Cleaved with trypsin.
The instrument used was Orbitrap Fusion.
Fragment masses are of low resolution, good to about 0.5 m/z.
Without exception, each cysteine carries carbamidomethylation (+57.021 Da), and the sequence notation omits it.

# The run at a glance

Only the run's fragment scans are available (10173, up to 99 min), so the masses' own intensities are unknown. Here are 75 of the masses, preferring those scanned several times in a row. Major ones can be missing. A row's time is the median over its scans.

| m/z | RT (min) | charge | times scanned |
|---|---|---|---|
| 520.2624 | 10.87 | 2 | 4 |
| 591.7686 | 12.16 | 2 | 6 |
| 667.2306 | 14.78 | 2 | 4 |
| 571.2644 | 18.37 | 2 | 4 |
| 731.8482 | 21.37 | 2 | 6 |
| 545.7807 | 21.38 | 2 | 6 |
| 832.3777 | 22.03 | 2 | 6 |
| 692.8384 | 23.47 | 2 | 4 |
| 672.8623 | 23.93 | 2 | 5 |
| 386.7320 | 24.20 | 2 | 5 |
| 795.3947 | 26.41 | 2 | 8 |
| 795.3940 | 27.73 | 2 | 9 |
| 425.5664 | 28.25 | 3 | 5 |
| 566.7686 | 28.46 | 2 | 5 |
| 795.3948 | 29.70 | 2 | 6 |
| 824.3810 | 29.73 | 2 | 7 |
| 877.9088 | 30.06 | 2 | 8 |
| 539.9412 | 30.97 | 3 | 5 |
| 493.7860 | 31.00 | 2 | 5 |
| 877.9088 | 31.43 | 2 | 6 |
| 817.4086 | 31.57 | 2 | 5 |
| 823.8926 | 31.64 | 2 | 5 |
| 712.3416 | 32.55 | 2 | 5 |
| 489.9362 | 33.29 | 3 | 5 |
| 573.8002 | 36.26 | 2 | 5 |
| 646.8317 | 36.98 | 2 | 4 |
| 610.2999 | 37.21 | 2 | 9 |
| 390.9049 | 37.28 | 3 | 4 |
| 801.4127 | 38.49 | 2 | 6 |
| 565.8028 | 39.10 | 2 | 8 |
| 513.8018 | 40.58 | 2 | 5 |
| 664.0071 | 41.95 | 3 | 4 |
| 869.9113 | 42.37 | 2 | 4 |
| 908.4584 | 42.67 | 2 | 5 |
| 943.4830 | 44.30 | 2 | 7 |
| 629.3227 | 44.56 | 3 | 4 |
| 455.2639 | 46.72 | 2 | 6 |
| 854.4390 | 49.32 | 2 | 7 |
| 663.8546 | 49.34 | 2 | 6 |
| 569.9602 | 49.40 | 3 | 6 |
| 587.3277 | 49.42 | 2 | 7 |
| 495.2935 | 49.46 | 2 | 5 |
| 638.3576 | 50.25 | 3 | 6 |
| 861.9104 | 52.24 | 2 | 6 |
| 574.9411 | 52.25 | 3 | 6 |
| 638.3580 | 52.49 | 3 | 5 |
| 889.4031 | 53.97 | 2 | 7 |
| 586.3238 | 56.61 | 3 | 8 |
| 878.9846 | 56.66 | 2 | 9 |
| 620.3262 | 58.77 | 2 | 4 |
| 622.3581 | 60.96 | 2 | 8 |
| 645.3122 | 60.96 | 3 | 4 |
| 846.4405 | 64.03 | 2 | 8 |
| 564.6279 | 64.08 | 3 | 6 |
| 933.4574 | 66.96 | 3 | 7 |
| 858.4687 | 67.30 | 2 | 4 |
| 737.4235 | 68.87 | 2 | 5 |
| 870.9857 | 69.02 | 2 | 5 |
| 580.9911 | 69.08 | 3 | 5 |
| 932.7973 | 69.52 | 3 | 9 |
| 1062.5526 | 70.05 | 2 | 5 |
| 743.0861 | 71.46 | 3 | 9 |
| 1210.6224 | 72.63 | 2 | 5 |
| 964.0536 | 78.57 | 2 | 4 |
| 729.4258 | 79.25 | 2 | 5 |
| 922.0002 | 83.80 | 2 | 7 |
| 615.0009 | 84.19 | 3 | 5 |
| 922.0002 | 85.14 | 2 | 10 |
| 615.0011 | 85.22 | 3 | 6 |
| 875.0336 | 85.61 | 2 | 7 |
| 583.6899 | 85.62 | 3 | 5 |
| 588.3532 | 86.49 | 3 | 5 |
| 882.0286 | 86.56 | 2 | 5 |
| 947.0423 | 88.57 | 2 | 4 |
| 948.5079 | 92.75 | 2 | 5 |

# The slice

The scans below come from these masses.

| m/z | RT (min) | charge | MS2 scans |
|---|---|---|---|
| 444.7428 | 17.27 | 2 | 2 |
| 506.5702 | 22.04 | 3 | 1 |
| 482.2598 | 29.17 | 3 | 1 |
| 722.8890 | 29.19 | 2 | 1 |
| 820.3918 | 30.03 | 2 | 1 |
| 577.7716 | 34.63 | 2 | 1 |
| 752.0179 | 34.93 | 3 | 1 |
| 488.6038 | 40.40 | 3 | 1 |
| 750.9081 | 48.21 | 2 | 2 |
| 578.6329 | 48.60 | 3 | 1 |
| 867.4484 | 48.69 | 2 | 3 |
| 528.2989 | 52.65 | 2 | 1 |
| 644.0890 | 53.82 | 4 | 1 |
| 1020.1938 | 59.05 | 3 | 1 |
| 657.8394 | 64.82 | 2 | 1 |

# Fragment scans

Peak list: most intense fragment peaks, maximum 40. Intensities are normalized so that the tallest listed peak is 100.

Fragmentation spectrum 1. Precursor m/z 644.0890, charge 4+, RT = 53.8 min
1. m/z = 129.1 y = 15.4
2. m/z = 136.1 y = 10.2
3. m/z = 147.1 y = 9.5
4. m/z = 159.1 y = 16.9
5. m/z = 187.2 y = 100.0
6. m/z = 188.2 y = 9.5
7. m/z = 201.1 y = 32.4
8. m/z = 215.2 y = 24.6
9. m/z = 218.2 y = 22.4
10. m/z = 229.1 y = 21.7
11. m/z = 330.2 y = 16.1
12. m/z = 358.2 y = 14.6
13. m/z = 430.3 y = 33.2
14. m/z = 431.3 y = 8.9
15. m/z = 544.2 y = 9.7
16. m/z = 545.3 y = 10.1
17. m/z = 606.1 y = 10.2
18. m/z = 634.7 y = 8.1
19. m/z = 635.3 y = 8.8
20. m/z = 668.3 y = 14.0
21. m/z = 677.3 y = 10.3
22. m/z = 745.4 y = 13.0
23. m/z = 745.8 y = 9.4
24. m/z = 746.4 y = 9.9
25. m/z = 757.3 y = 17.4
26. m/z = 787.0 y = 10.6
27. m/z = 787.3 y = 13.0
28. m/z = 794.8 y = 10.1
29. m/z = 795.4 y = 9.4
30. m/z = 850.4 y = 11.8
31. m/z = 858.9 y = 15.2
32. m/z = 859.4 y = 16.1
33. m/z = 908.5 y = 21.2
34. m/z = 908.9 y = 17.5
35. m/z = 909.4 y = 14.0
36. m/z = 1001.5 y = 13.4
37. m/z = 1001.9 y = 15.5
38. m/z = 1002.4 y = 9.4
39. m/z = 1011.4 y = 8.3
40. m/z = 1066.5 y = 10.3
Fragment ions: a2 = 187.2, y4 = 430.3, y2-NH3 = 201.1, b2 = 215.2, y2 = 218.2, y17++ = 908.5, y7 = 757.3, immonium W = 159.1, y16++ = 859.4, b3 = 330.2, y18++ = 1001.9, y1-H2O = 129.1, y14++ = 745.4, y19++ or b9-H2O = 1066.5, b18+++ or y13++ = 677.3, y5 = 545.3, y1 = 147.1, b14++ or y15++ = 795.4, y4 isotope = 431.3
Assignment: TIDLEWVQVHPTGLVKPDDPDAK
Confidence: 99%

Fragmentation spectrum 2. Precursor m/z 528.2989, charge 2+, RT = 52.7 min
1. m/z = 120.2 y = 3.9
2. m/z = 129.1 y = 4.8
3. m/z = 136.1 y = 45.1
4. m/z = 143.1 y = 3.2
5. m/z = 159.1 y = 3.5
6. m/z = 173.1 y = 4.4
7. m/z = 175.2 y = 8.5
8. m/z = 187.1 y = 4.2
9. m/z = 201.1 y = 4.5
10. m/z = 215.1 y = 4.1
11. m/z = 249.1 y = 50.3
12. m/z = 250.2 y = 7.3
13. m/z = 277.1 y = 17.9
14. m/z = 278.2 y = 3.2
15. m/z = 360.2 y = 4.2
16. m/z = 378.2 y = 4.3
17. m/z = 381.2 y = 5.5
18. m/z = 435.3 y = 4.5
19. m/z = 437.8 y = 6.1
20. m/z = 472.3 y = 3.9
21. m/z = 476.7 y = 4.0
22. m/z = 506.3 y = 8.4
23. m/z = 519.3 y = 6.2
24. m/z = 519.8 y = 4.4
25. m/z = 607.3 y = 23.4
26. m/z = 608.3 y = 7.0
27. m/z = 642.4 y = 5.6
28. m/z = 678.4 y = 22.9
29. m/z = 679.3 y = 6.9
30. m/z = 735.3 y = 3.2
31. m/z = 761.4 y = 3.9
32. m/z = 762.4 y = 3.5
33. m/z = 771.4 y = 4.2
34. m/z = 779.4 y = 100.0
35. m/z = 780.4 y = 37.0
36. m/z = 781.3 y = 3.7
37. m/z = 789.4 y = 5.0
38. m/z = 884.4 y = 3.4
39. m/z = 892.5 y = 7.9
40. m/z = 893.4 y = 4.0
Fragment ions: y7 = 779.4, a2 = 249.1, y7 isotope = 780.4, y6 = 678.4, b2 = 277.1, y1 = 175.2, y4 = 506.3, y8 = 892.5, y6 isotope = 679.3, precursor-H2O++ = 519.3, y3 = 435.3, b3 = 378.2, b3-H2O = 360.2, y8 isotope = 893.4, y7-H2O = 761.4, immonium F = 120.2
Assignment: YLTTAALFR
Confidence: 90%

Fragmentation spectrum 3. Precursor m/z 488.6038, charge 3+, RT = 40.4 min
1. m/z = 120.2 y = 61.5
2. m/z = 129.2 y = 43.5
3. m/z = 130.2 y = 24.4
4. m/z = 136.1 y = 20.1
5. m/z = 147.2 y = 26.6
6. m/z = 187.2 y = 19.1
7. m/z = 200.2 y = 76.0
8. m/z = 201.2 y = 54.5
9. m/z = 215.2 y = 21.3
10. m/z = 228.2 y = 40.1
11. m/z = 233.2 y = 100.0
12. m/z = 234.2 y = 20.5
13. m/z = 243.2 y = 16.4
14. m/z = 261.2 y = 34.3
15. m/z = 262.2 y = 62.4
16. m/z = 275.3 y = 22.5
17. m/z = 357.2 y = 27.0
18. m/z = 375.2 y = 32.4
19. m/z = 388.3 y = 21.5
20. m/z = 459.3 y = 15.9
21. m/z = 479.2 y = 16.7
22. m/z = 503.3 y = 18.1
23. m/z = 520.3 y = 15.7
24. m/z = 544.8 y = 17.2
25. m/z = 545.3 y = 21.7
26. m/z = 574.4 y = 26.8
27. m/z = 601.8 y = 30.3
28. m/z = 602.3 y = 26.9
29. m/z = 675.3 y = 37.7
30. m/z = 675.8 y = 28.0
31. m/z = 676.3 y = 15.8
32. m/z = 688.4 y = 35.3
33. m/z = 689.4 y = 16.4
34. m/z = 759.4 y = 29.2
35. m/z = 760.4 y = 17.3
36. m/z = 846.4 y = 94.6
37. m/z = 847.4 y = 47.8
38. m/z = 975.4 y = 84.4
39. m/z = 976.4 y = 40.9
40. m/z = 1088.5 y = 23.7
Fragment ions: immonium F = 120.2, y1-H2O = 129.2, y13++ = 675.3, y7++ = 375.2, b4-NH3 = 357.2, b6 or b12++ = 602.3, y1 = 147.2, y10++ = 545.3, y2-NH3 = 243.2, a5 = 459.3
Assignment: NSGDLDLFGGKVLK via the M+1 peak
Confidence: 95%

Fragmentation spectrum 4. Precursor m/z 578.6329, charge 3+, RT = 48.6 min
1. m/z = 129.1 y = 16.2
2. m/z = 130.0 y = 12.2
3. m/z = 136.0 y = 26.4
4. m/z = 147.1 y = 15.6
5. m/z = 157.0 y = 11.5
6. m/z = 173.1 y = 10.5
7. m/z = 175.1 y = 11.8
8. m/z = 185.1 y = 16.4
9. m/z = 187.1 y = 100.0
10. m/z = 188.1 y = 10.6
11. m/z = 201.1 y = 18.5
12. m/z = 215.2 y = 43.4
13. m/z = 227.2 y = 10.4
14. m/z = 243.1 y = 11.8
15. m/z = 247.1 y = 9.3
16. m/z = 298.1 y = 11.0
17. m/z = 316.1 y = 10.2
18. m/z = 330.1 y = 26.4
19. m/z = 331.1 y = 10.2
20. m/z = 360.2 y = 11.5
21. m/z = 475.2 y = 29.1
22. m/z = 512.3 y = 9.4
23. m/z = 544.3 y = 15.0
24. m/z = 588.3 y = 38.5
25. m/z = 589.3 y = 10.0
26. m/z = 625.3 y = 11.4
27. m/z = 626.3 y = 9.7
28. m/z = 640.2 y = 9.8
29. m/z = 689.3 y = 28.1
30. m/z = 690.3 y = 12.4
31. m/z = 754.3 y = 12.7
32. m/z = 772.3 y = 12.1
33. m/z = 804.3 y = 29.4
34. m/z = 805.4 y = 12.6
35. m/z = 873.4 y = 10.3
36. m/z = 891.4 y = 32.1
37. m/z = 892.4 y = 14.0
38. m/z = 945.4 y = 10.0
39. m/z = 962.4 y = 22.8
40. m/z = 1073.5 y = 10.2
Fragment ions: a2 = 187.1, b2 = 215.2, y5 = 588.3, y8 = 891.4, y7 = 804.3, y4 = 475.2, y6 = 689.3, y9 = 962.4, y1-H2O = 129.1, y1 = 147.1, b5 = 544.3, y8 isotope = 892.4, b7-H2O = 754.3, y7 isotope = 805.4, y6 isotope = 690.3, b7 = 772.3, y3 = 360.2, b6-H2O = 625.3, b3-H2O = 298.1, y8-H2O = 873.4, b3 = 316.1, y10-H2O = 1073.5, y5 isotope = 589.3
Assignment: TITLDVEASDTIDNVK
Confidence: 99%

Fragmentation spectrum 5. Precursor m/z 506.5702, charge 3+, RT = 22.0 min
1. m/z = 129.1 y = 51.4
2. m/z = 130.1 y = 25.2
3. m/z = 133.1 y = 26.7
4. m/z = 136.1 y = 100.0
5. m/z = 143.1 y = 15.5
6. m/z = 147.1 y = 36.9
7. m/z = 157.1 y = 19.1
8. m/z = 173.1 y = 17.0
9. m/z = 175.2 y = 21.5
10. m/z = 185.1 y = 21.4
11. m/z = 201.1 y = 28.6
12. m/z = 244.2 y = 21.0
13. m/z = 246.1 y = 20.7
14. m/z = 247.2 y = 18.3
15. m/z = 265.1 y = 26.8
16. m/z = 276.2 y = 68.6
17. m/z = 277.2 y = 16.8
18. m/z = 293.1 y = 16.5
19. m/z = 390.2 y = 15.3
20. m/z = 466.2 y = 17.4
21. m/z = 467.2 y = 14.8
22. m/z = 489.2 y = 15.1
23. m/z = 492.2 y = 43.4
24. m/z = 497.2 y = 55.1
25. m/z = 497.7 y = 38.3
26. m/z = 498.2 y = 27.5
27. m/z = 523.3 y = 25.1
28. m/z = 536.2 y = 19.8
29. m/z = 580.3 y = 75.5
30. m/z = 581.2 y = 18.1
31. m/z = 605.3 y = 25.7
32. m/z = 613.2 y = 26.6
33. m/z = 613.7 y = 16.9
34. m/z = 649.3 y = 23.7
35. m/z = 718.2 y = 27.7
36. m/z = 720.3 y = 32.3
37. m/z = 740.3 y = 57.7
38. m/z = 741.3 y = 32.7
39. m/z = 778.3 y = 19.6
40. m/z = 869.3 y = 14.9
Fragment ions: immonium Y = 136.1, y6 = 580.3, y7 = 740.3, y1-H2O = 129.1, y9++ = 492.2, y1 = 147.1, y7 isotope = 741.3, a2 = 265.1, y11++ = 613.2, y5 = 523.3, b5 = 649.3, y2 = 246.1, b4 = 536.2, b6 = 778.3, y6 isotope = 581.2, y4 = 466.2, b2 = 293.1, b6++ = 390.2, b8-H2O++ = 489.2, y8 = 869.3
Assignment: YEKDIECGGGYVK
Confidence: 99%

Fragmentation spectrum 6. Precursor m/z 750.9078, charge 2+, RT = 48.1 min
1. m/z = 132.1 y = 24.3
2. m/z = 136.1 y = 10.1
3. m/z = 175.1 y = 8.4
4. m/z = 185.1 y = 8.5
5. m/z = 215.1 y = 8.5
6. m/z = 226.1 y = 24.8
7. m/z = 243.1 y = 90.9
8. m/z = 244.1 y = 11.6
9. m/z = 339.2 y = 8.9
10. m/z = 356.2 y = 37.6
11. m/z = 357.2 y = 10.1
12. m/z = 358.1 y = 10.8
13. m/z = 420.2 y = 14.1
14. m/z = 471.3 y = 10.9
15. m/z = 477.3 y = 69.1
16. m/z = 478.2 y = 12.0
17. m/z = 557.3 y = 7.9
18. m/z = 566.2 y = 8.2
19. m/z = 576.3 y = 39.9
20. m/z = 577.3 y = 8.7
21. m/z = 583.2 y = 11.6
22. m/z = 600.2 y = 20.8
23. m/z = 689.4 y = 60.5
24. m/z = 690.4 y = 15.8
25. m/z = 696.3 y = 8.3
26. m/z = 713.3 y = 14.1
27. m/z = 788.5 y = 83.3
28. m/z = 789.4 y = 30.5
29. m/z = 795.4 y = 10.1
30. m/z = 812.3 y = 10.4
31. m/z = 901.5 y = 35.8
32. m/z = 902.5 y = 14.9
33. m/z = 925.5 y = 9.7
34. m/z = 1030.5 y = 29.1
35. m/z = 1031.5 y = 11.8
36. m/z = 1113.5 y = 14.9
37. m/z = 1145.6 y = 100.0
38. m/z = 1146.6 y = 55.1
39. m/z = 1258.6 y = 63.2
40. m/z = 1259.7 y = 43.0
Fragment ions: nothing assigned
Assignment: unknown

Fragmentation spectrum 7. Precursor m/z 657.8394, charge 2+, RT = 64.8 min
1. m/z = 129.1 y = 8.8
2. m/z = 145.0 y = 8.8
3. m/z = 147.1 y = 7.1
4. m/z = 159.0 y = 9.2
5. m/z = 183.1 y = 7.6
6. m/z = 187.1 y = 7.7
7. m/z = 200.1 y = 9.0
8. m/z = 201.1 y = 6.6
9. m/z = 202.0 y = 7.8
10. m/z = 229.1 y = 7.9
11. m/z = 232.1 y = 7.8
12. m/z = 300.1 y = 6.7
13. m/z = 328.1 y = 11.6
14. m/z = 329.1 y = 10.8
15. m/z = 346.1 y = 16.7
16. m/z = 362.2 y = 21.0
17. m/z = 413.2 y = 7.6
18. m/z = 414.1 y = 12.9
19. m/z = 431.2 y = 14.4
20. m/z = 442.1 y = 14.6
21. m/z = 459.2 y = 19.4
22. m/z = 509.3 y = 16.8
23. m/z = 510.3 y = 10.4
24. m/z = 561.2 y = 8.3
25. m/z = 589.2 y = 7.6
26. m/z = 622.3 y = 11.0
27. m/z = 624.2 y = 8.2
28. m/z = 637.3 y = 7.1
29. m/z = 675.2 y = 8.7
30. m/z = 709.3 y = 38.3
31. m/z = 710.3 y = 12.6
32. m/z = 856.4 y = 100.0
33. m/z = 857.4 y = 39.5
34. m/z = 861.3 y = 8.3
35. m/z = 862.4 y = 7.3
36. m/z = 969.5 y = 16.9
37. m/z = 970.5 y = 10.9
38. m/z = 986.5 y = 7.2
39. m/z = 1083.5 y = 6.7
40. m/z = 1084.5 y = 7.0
Fragment ions: y7 = 856.4, y7 isotope = 857.4, y6 = 709.3, y4 or b4 = 459.2, b8 = 969.5, y3 = 346.1, y4-NH3 or b4-NH3 = 442.1, a4 = 431.2, y6 isotope = 710.3, y3-H2O = 328.1, b8 isotope = 970.5, y1-H2O = 129.1, b2-H2O = 183.1, y1 = 147.1
Assignment: EAEEM[Oxidation]LHLAKK
Confidence: 75%
Alternatives: something unlisted [25%]

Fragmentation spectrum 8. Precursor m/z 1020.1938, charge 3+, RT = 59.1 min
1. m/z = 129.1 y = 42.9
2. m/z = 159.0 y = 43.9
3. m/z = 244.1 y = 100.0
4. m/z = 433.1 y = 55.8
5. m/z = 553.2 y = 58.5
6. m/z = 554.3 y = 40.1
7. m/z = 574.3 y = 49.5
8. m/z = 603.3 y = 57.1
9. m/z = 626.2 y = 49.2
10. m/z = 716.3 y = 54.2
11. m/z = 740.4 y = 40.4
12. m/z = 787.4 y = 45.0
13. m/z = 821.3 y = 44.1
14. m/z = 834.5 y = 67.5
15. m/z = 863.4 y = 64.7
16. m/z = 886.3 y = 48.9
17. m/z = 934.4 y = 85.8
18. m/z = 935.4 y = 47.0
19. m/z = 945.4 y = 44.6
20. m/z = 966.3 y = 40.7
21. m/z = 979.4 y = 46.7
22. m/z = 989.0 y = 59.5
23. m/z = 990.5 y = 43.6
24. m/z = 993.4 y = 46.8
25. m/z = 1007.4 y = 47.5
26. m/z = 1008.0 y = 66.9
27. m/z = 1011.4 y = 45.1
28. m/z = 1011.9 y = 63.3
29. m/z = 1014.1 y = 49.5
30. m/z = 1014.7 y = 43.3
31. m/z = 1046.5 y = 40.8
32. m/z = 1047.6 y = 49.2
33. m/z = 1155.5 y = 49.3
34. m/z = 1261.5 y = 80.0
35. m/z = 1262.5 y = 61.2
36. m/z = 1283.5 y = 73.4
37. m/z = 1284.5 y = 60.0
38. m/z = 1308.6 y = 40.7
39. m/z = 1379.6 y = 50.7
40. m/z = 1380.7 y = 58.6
Fragment ions: y2 = 244.1, y12 = 1261.5, y12 isotope = 1262.5, b6 = 603.3, y14++ = 716.3, y5 = 574.3, y8 = 886.3, b21++ = 1007.4, y7 = 787.4, immonium W = 159.0, y1-H2O = 129.1, y9 = 1046.5
Assignment: VAVADFVKPSPAGTTWGLGGTCVNVGCIPK
Confidence: 90%

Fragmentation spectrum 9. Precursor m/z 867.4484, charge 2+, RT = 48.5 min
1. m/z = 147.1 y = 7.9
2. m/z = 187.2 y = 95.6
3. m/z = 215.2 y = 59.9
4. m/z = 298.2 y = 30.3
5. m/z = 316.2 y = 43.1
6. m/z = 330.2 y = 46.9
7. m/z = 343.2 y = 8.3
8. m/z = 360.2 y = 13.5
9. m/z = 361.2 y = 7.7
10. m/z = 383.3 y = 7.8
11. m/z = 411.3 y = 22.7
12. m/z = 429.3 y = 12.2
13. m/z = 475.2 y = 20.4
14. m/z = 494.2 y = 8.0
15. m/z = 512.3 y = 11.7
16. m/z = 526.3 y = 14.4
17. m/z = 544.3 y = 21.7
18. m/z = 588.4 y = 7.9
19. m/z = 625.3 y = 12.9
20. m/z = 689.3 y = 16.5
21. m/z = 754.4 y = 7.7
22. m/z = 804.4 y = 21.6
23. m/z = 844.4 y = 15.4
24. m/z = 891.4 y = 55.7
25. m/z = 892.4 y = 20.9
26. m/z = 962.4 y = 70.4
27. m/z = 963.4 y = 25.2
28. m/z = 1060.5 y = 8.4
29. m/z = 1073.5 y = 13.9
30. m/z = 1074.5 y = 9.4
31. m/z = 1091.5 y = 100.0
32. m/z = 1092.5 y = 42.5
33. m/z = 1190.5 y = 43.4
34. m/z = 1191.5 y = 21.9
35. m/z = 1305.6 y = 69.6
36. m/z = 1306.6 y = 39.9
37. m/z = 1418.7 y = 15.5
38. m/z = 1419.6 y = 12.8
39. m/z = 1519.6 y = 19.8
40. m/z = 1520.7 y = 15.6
Same neutral mass as scan 4, at another charge and at about the same time. Shared peaks include that scan's y1, y3, y4, y5, y6, y7, y8 and y9.
Fragment ions: y10 = 1091.5, a2 = 187.2, y9 = 962.4, y12 = 1305.6, b2 = 215.2, y8 = 891.4, y11 = 1190.5, b3 = 316.2, y10 isotope = 1092.5, y12 isotope = 1306.6, b3-H2O = 298.2, y9 isotope = 963.4, b4-H2O = 411.3, y11 isotope = 1191.5, b5 = 544.3, y7 = 804.4, y8 isotope = 892.4, y4 = 475.2, y14 = 1519.6, y6 = 689.3, y14 isotope = 1520.7, y13 = 1418.7, b5-H2O = 526.3, y10-H2O = 1073.5, y3 = 360.2, b6-H2O = 625.3, y13 isotope = 1419.6, b4 = 429.3, y3-NH3 = 343.2, y5 = 588.4, y1 = 147.1, b7-H2O = 754.4
Assignment: TITLDVEASDTIDNVK
Confidence: 99%

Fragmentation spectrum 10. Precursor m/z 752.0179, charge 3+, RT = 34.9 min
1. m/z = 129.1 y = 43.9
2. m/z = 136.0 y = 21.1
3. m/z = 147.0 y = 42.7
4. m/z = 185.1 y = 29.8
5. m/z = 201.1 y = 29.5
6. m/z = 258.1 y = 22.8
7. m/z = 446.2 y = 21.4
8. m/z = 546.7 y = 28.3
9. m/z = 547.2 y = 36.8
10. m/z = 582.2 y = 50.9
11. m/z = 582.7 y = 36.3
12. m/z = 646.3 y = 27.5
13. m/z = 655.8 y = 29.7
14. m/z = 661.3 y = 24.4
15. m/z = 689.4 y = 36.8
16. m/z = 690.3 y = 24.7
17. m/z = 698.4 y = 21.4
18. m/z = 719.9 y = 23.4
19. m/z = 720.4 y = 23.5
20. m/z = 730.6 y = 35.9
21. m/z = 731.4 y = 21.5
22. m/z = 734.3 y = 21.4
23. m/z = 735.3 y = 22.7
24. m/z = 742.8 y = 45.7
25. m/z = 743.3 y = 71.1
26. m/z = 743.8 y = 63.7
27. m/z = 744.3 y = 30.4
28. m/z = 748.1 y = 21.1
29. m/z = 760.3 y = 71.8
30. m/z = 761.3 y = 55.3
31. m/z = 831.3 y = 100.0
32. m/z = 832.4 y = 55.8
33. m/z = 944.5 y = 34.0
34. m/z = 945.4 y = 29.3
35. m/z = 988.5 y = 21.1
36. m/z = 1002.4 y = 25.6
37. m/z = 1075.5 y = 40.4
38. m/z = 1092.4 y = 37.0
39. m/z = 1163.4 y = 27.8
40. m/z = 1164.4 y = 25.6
Fragment ions: y8 = 831.3, y7 = 760.3, y7-NH3 or b7-H2O = 743.3, y8 isotope = 832.4, b10 = 1092.4, y6 = 689.4, b10++ = 547.2, b11++ = 582.7, y9 = 944.5, b12++ = 655.8, b11 = 1163.4, b11 isotope = 1164.4, y2-H2O = 258.1, y4 = 446.2, immonium Y = 136.0, b14++ = 748.1
Assignment: ADRDESSPYAAM[Oxidation]LAAQDVATR
Confidence: 90%

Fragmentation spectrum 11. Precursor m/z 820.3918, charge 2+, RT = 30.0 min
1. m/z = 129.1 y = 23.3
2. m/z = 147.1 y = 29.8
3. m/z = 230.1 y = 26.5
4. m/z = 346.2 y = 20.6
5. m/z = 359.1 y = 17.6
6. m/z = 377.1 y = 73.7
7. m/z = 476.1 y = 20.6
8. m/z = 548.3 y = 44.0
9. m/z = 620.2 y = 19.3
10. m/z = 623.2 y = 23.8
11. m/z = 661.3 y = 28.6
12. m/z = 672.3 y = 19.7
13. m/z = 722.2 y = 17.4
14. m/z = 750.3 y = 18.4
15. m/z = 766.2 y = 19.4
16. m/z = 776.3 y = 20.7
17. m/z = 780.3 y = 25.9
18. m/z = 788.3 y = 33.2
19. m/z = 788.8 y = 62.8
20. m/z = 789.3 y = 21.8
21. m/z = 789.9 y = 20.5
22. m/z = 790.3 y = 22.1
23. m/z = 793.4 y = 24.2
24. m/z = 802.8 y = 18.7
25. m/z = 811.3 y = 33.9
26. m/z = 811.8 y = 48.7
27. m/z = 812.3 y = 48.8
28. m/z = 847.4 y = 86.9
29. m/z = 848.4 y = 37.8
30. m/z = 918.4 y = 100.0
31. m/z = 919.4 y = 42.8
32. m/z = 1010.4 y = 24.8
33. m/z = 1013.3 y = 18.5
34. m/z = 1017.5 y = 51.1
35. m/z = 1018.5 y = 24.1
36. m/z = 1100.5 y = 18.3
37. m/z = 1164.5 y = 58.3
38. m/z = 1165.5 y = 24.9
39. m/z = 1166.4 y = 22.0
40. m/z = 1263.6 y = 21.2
Fragment ions: y9 = 918.4, y8 = 847.4, b3 = 377.1, y11 = 1164.5, y10 = 1017.5, precursor-NH3++ = 812.3, y5 = 548.3, y9 isotope = 919.4, y8 isotope = 848.4, precursor-H2O++ = 811.3, y1 = 147.1, y6 = 661.3, b2 = 230.1, y11 isotope = 1165.5, b7 = 793.4, y10 isotope = 1018.5, b5 = 623.2, y1-H2O = 129.1, y7 = 790.3, y12 = 1263.6, b7-NH3 = 776.3, y3 = 346.2, b4 = 476.1, b3-H2O = 359.1, b6 = 722.2
Assignment: DNM[Oxidation]VM[Oxidation]VAGEITTQAK
Confidence: 99%

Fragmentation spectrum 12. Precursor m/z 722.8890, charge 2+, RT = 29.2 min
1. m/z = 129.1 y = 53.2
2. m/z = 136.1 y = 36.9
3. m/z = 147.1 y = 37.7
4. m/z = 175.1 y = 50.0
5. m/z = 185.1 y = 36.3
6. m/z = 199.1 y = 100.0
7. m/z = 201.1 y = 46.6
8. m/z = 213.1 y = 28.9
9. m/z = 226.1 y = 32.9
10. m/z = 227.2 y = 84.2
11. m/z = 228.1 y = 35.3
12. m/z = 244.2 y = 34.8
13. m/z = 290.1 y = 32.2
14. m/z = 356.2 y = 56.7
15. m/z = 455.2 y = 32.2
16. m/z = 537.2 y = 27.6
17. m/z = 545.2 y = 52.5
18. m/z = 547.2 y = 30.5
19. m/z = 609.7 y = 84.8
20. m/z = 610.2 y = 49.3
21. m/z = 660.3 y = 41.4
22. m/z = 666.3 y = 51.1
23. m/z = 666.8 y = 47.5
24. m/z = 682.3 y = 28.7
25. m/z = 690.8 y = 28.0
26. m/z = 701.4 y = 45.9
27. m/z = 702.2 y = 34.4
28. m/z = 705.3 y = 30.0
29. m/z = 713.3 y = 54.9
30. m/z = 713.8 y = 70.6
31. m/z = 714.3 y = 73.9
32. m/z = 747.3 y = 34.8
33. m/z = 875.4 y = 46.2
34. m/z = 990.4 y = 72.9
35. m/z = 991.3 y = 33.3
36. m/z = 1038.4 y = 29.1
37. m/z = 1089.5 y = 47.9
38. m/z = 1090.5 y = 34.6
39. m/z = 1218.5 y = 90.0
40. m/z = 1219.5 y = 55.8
Fragment ions: a2 = 199.1, y10 = 1218.5, y10++ = 609.7, b2 = 227.2, y8 = 990.4, precursor-H2O++ = 713.8, b3 = 356.2, y10 isotope = 1219.5, y9++ = 545.2, y11++ = 666.3, y1 = 175.1, y9 = 1089.5, y7 = 875.4, y5 = 660.3, y6 = 747.3, y9 isotope = 1090.5, y8 isotope = 991.3, b4 = 455.2, y2 = 290.1, y4 = 547.2
Assignment: IIEVDQSLKEDR
Confidence: 99%

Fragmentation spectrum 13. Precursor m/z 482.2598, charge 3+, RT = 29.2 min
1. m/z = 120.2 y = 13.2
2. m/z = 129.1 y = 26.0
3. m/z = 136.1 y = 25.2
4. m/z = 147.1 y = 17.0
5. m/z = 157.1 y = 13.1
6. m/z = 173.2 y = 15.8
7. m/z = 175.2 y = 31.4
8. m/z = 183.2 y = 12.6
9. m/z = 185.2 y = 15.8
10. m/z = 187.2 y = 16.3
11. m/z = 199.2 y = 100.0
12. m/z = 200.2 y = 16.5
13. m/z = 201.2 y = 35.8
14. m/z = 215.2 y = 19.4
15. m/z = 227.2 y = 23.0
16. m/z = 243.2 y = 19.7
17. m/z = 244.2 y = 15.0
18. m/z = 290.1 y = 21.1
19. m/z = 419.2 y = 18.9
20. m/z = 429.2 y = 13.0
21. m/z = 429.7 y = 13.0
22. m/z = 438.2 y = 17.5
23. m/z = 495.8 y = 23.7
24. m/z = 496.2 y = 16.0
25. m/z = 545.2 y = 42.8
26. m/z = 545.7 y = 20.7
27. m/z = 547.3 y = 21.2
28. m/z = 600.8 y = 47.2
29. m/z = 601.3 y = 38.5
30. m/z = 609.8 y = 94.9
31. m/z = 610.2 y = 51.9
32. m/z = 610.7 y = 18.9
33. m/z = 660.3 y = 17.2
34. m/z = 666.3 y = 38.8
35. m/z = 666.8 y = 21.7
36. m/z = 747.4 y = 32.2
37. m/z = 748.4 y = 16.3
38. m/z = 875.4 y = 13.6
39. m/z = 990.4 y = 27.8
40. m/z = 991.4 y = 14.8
The same neutral mass as scan 12, at another charge and at about the same time. Shared peaks include scan 12's y4, y5, y6, y7, y8, y9++, y10++ and y11++.
Fragment ions: a2 = 199.2, y10++ = 609.8, y10-H2O++ = 600.8, y9++ = 545.2, y11++ = 666.3, y6 = 747.4, y1 = 175.2, y8 = 990.4, y8++ = 495.8, b2 = 227.2, y4 = 547.3, y2 = 290.1, y3 = 419.2, y7++ = 438.2, y5 = 660.3, y6 isotope = 748.4, y8 isotope = 991.4, y7 = 875.4, y1-H2O = 157.1, y7-H2O++ = 429.2
Assignment: IIEVDQSLKEDR
Confidence: 99%

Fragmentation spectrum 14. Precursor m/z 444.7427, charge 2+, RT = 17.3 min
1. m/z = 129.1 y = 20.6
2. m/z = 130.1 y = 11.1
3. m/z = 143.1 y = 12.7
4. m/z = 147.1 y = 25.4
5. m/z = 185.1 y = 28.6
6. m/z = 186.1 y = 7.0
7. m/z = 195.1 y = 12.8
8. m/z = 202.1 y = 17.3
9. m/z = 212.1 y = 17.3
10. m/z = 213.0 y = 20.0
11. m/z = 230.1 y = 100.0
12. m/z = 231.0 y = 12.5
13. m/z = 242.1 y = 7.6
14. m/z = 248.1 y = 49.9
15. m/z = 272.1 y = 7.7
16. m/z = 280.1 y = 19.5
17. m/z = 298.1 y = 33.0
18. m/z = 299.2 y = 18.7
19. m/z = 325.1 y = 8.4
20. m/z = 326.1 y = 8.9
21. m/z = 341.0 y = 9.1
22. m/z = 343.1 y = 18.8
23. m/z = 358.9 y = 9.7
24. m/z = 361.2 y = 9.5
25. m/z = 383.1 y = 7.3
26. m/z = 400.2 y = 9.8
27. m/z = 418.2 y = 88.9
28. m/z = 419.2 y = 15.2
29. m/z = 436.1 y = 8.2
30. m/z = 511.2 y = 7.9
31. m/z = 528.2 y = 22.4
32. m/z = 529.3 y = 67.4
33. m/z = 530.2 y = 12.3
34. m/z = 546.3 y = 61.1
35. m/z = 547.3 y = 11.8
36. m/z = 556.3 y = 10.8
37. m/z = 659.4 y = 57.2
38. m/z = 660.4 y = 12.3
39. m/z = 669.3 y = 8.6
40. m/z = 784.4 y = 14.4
Fragment ions: b2 = 230.1, y4 = 418.2, y5-NH3 = 529.3, y5 = 546.3, y6 = 659.4, y2 = 248.1, y1 = 147.1, b5 = 528.2, y1-H2O = 129.1, b2-NH3 = 213.0, b3 = 343.1, a2 = 202.1, b2-H2O = 212.1, y4 isotope = 419.2, y6 isotope = 660.4, y5-NH3 isotope = 530.2, y5 isotope = 547.3, y4-H2O = 400.2, y3 = 361.2, b3-NH3 = 326.1, b3-H2O = 325.1, b5-NH3 = 511.2
Assignment: DNIQGITK
Confidence: 90%

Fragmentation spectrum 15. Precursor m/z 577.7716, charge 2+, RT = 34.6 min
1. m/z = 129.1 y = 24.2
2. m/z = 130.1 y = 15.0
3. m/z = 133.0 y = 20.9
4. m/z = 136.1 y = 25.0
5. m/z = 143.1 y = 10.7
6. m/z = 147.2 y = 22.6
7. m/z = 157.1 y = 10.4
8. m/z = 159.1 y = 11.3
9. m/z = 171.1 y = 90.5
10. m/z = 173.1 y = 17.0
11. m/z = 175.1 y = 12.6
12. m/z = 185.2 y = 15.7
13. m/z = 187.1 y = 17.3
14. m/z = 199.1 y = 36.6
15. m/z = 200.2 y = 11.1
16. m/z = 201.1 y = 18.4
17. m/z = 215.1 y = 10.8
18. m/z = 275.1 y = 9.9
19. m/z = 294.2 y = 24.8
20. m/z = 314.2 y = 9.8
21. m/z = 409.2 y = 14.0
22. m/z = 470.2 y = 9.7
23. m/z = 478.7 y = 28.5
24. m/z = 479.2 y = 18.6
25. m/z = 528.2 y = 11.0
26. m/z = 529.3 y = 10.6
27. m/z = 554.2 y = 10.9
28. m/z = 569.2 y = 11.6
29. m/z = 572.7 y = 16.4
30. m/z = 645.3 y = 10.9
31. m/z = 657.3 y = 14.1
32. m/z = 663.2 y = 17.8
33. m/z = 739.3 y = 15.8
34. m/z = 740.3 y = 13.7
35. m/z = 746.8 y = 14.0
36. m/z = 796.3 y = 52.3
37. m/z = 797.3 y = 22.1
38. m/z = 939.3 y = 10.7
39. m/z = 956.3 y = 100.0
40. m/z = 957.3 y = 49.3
Fragment ions: y8 = 956.3, a2 = 171.1, y7 = 796.3, y8 isotope = 957.3, b2 = 199.1, y8++ = 478.7, y2 = 294.2, y1-H2O = 129.1, y1 = 147.2, y7 isotope = 797.3, y6 = 739.3, y3 = 409.2, y9++ = 528.2, y8-NH3 = 939.3
Assignment: VVCGGCLDFK
Confidence: 98%

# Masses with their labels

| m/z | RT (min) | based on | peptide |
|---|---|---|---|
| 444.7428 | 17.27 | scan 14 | DNIQGITK |
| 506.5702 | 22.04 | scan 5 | YEKDIECGGGYVK |
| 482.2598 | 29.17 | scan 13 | IIEVDQSLKEDR |
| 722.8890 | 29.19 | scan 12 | IIEVDQSLKEDR |
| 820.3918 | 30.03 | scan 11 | DNM[Oxidation]VM[Oxidation]VAGEITTQAK |
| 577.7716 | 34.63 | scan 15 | VVCGGCLDFK |
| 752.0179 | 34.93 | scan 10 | ADRDESSPYAAM[Oxidation]LAAQDVATR |
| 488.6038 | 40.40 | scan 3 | NSGDLDLFGGKVLK via the M+1 peak |
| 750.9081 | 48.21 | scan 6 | unlabelled |
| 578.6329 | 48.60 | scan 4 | TITLDVEASDTIDNVK |
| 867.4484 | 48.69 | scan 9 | TITLDVEASDTIDNVK |
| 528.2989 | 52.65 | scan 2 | YLTTAALFR |
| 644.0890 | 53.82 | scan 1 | TIDLEWVQVHPTGLVKPDDPDAK |
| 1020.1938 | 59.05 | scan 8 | VAVADFVKPSPAGTTWGLGGTCVNVGCIPK |
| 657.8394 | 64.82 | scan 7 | EAEEM[Oxidation]LHLAKK (uncertain) |